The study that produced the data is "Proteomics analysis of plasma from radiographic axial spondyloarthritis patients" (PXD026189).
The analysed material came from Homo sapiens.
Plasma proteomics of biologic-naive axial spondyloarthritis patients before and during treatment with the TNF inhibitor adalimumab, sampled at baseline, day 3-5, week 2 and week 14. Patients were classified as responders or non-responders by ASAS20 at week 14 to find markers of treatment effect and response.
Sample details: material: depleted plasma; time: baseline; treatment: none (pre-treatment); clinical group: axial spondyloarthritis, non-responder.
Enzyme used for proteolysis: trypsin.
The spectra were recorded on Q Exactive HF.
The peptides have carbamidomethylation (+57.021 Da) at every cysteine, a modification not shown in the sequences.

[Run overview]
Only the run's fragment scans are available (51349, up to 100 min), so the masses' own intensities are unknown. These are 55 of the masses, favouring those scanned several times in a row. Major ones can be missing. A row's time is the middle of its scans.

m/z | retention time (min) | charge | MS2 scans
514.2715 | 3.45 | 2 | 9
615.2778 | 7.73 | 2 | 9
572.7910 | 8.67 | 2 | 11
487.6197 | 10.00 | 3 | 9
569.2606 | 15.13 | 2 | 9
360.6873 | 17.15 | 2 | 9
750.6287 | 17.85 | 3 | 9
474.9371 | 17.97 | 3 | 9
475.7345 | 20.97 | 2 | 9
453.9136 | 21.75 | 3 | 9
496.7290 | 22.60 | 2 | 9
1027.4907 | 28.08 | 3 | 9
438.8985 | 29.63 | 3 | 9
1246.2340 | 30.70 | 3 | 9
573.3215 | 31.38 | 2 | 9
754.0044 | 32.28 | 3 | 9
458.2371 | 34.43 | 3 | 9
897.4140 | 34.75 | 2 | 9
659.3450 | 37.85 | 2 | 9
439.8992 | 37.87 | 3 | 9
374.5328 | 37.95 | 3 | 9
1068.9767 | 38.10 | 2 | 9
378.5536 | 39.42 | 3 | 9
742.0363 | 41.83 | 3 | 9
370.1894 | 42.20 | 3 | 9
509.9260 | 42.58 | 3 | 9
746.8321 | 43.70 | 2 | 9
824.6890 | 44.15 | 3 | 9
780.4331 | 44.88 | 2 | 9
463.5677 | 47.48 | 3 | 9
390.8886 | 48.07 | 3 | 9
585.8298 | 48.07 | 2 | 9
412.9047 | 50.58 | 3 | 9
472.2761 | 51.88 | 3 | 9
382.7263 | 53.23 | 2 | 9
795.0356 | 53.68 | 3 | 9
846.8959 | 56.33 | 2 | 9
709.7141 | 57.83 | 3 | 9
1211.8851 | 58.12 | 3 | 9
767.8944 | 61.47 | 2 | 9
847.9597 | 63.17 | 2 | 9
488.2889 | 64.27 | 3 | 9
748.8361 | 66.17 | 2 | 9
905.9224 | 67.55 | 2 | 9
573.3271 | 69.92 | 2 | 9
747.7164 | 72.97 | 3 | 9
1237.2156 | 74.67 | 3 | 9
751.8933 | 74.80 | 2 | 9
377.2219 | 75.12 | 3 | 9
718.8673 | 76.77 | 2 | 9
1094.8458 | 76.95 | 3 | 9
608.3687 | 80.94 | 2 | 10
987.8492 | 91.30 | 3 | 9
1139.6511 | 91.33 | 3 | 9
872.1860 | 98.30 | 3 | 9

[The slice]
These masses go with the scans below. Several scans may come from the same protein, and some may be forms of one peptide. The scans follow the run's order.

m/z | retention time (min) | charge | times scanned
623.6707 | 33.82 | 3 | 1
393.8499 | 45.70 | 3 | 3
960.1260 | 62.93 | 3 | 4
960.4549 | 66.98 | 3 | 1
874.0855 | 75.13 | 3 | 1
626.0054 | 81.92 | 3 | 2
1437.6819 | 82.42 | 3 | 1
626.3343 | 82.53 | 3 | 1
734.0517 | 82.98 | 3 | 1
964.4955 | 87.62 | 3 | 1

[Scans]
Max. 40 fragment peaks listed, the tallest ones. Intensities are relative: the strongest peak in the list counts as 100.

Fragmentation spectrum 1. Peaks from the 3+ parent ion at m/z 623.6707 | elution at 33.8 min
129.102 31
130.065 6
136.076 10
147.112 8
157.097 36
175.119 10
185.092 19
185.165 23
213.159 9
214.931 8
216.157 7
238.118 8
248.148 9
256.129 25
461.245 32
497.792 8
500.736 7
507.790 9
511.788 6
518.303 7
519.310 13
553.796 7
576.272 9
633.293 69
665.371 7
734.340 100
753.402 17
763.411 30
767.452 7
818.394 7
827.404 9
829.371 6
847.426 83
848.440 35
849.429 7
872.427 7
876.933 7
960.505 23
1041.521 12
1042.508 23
Annotated peaks: {"y1": 175.119, "y4": 461.245, "y5": 576.272, "y6": 633.293, "y7": 734.340, "y8": 847.426, "y9": 960.505, "b2": 185.092, "b3": 256.129, "b9++": 511.788, "b3-H2O": 238.118, "a2": 157.097}
ID: SPAIKHQFLLTGDTQGR
Posterior probability: 0.99
Could also be: -
Protein: Alpha-1B-glycoprotein (A1BG, P04217)

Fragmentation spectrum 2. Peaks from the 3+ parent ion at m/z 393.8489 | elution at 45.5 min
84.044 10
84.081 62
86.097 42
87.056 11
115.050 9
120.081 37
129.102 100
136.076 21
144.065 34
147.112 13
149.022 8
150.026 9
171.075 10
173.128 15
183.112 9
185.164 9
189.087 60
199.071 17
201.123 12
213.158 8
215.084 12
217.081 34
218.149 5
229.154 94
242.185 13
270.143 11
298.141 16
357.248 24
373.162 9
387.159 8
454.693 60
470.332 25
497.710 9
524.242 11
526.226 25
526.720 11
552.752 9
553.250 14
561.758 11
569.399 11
Annotated peaks: nothing assigned
ID: no reliable match

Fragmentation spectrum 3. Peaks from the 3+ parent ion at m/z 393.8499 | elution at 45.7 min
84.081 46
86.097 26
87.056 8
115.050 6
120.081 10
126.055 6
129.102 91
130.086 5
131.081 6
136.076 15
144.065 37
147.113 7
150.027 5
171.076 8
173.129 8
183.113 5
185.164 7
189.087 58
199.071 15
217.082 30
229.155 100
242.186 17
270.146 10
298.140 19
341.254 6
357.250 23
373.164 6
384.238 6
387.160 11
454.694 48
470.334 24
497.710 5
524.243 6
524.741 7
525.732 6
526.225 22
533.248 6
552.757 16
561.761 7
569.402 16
Annotated peaks: nothing assigned
ID: no peptide assigned

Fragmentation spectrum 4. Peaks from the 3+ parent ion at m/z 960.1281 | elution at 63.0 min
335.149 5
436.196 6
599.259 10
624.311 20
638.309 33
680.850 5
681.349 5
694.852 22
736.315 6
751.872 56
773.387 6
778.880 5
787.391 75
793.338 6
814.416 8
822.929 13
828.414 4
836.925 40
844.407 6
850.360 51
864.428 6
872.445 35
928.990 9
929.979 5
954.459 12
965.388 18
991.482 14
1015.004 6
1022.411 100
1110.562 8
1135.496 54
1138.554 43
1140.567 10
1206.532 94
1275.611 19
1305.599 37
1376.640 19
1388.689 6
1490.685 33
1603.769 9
Annotated peaks: {"y2": 335.149, "y3": 436.196, "y4": 599.259, "y5": 736.315, "y6": 793.338, "y7": 850.360, "y8": 965.388, "y9": 1022.411, "y10": 1135.496, "y11": 1206.532, "y12": 1305.599, "y13": 1376.640, "y14": 1490.685, "y15": 1603.769, "b8": 844.407, "b9": 991.482, "b10": 1138.554, "b11": 1275.611, "b11++": 638.309, "b12": 1388.689, "b12++": 694.852, "b13++": 751.872, "b14++": 787.391, "b15++": 836.925, "b16++": 872.445, "b17++": 928.990, "b19++": 1015.004, "b22++": 1140.567, "b14-NH3++": 778.880, "b15-NH3++": 828.414, "a10": 1110.562, "precursor-NH3+++": 954.459}
ID: SSTSPDRIFFHLNAVALGDGGHYTCR
Posterior probability: 0.99
Could also be: -
Protein: Alpha-1B-glycoprotein (A1BG, P04217)

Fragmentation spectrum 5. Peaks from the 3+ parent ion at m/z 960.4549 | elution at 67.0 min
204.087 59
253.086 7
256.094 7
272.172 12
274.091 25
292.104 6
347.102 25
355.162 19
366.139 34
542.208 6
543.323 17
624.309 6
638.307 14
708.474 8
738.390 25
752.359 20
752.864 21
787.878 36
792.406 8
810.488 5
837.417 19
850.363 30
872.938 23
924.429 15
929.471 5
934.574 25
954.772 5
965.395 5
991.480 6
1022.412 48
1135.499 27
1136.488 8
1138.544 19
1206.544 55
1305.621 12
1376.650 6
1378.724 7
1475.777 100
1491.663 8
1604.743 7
Relative to scan 4, this peptide measures about 0.98 Da heavier. Shared peaks include that scan's b11++, y7, y8, y9, y10, y11, y12 and y13. Moved by the same mass, divided by the ion's charge: scan 4's b13++ to 752.359, b14++ to 787.878, b15++ to 837.417, b16++ to 872.938, b17++ to 929.471.
Annotated peaks: {"y7": 850.363, "y8": 965.395, "y9": 1022.412, "y10": 1135.499, "y11": 1206.544, "y12": 1305.621, "y13": 1376.650, "y14": 1491.663, "y15": 1604.743, "b9": 991.480, "b10": 1138.544, "b11++": 638.307, "b13++": 752.359, "b14++": 787.878, "b15++": 837.417, "b16++": 872.938, "b17++": 929.471, "precursor-NH3+++": 954.772, "b13++ iso1": 752.864}
ID: SSTSPDRIFFHLN[Deamidated]AVALGDGGHYTCR
Posterior probability: 0.90
Could also be: -
Protein: Alpha-1B-glycoprotein (A1BG, P04217)

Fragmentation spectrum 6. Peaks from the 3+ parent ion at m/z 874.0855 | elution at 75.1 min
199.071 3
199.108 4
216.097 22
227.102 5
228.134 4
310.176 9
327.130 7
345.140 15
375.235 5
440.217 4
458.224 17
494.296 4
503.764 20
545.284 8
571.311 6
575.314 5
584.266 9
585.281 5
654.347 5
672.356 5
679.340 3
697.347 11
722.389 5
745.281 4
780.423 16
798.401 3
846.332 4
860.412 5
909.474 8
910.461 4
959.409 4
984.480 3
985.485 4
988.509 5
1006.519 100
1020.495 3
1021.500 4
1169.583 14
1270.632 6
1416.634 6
Annotated peaks: nothing assigned
ID: no peptide assigned

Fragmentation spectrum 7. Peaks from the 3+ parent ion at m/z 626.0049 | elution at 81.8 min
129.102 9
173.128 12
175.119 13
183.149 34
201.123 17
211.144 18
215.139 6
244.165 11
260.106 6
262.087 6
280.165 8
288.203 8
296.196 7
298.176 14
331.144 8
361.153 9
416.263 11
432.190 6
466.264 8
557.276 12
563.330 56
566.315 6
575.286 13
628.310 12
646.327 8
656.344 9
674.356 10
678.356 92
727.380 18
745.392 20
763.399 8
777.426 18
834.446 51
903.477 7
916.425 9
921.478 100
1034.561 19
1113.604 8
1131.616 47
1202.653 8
Annotated peaks: {"y1": 175.119, "y2": 288.203, "y3": 416.263, "y4": 563.330, "y5": 678.356, "y6": 777.426, "y7": 834.446, "y8": 921.478, "y9": 1034.561, "y10": 1131.616, "y10++": 566.315, "y11": 1202.653, "b2": 201.123, "b5": 575.286, "b6": 674.356, "b7": 745.392, "y8-H2O": 903.477, "y10-H2O": 1113.604, "b3-H2O": 296.196, "b5-H2O": 557.276, "b6-H2O": 656.344, "b7-H2O": 727.380, "a2": 173.128, "int(PL-CO)": 183.149, "int(PL)": 211.144, "int(TL)": 215.139, "int(CV)": 260.106, "int(TC)": 262.087, "int(PLS-H2O)": 280.165, "int(PLS)": 298.176, "int(CVA)": 331.144, "int(TCV)": 361.153, "int(TCVA)": 432.190}
ID: VTLTCVAPLSGVDFQLR
Posterior probability: 0.99
Could also be: -
Protein: Alpha-1B-glycoprotein (A1BG, P04217)

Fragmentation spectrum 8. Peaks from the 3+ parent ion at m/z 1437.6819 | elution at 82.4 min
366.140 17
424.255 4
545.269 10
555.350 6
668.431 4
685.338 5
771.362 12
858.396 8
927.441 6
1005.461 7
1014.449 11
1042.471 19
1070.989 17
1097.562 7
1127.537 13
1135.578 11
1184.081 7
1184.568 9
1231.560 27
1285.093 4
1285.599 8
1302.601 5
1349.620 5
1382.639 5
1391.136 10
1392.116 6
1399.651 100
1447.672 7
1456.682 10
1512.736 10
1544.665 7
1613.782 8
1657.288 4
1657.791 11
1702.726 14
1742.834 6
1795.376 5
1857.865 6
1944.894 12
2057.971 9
Annotated peaks: {"y5": 545.269, "y7": 771.362, "y8": 858.396, "y9": 1005.461, "y11": 1231.560, "y12": 1302.601, "y13": 1399.651, "y14": 1512.736, "y15": 1613.782, "y16": 1742.834, "y17": 1857.865, "y18": 1944.894, "y19": 2057.971, "b5": 685.338, "b7": 927.441, "b8": 1042.471, "b13": 1544.665, "b15": 1702.726, "b18++": 1014.449, "b19++": 1070.989, "b20++": 1127.537, "b21++": 1184.081, "b23++": 1285.093, "b24++": 1349.620, "b26++": 1456.682, "y13-NH3": 1382.639, "b25-H2O++": 1391.136, "b26-H2O++": 1447.672, "b23++ iso1": 1285.599}
ID: YRLHDNQN[Deamidated]GWSGDSAPVELILSDETLPAPEFSPEPESGR
Posterior probability: 0.95
Could also be: -
Protein: Alpha-1B-glycoprotein (A1BG, P04217)

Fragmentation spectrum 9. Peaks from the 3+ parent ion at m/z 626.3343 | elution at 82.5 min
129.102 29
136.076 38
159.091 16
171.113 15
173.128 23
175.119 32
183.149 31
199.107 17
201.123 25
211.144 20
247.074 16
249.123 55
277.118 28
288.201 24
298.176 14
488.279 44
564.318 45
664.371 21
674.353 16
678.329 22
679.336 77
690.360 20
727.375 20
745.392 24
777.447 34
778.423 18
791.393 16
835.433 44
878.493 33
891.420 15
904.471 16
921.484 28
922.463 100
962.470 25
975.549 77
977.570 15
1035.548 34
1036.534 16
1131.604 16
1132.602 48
Relative to scan 7, the neutral mass is about 0.99 Da heavier. Recurring here: scan 7's b2, b6, b7, y1 and y2. Moved by the same mass: that scan's y4 to 564.318, y5 to 679.336, y7 to 835.433, y8 to 922.463, y9 to 1035.548.
Annotated peaks: {"y1": 175.119, "y2": 288.201, "y4": 564.318, "y5": 679.336, "y7": 835.433, "y8": 922.463, "y9": 1035.548, "y10": 1132.602, "b2": 201.123, "b6": 674.353, "b7": 745.392, "b7-H2O": 727.375, "a2": 173.128, "int(VA)": 171.113, "int(PL-CO)": 183.149, "int(PL)": 211.144, "int(FQ[Deamidated]-CO)": 249.123, "int(FQ[Deamidated])": 277.118, "int(PLS)": 298.176}
ID: VTLTCVAPLSGVDFQ[Deamidated]LR
Posterior probability: 0.98
Could also be: -
Protein: Alpha-1B-glycoprotein (A1BG, P04217)

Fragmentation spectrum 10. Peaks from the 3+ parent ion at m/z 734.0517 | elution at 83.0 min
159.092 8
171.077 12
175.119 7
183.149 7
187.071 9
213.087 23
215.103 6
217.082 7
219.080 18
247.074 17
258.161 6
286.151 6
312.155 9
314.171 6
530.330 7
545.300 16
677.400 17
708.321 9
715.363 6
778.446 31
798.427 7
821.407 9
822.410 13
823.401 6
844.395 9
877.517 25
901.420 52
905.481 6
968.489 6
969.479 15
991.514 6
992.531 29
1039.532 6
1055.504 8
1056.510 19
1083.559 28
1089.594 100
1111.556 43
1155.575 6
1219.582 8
Annotated peaks: {"y1": 175.119, "y4": 530.330, "y5": 677.400, "y6": 778.446, "y7": 877.517, "y8": 992.531, "y9": 1089.594, "y9++": 545.300, "b2": 187.071, "b6": 715.363, "b7": 844.395, "b8": 901.420, "b10": 1111.556, "a10": 1083.559, "int(PD)": 213.087, "int(DV)": 215.103, "int(PDV)": 312.155}
ID: DAVLRCEGPIPDVTFELLR
Posterior probability: 0.99
Could also be: -
Protein: Alpha-1B-glycoprotein (A1BG, P04217)

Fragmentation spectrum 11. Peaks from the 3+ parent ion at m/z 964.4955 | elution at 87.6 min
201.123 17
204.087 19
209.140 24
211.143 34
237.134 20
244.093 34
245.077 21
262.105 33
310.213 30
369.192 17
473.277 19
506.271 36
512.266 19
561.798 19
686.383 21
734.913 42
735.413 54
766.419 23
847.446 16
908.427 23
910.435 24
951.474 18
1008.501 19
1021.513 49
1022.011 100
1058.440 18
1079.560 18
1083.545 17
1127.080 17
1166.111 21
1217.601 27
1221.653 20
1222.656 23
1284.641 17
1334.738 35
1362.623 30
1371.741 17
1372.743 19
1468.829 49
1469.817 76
Annotated peaks: {"y7": 910.435, "y10": 1222.656, "y17-H2O++": 1008.501}
ID: IWDIVLDHCKLADSIKAICNAYNR with an M+3 precursor
Posterior probability: 0.35
Could also be: -
Protein: TPR and ankyrin repeat-containing protein 1 (TRANK1, O15050), if the peptide is right

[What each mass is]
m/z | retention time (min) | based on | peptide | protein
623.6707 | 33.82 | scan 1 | SPAIKHQFLLTGDTQGR | A1BG
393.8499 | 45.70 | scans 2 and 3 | unassigned | -
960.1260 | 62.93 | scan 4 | SSTSPDRIFFHLNAVALGDGGHYTCR | A1BG
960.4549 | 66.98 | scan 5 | SSTSPDRIFFHLN[Deamidated]AVALGDGGHYTCR | A1BG
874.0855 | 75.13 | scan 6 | unassigned | -
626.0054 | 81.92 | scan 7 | VTLTCVAPLSGVDFQLR | A1BG
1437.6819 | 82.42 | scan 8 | YRLHDNQN[Deamidated]GWSGDSAPVELILSDETLPAPEFSPEPESGR | A1BG
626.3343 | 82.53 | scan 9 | VTLTCVAPLSGVDFQ[Deamidated]LR | A1BG
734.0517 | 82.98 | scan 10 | DAVLRCEGPIPDVTFELLR | A1BG
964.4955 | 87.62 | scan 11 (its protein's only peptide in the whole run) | IWDIVLDHCKLADSIKAICNAYNR with an M+3 precursor (only a guess) | TRANK1, if the peptide is right (rests on one peptide)

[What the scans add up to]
- Scans 1, 4, 5, 7, 8, 9 and 10: 5 peptides of Alpha-1B-glycoprotein (A1BG, P04217). These scans cover residues 74-90, 228-244, 255-319 and 418-436 of its 495 residues.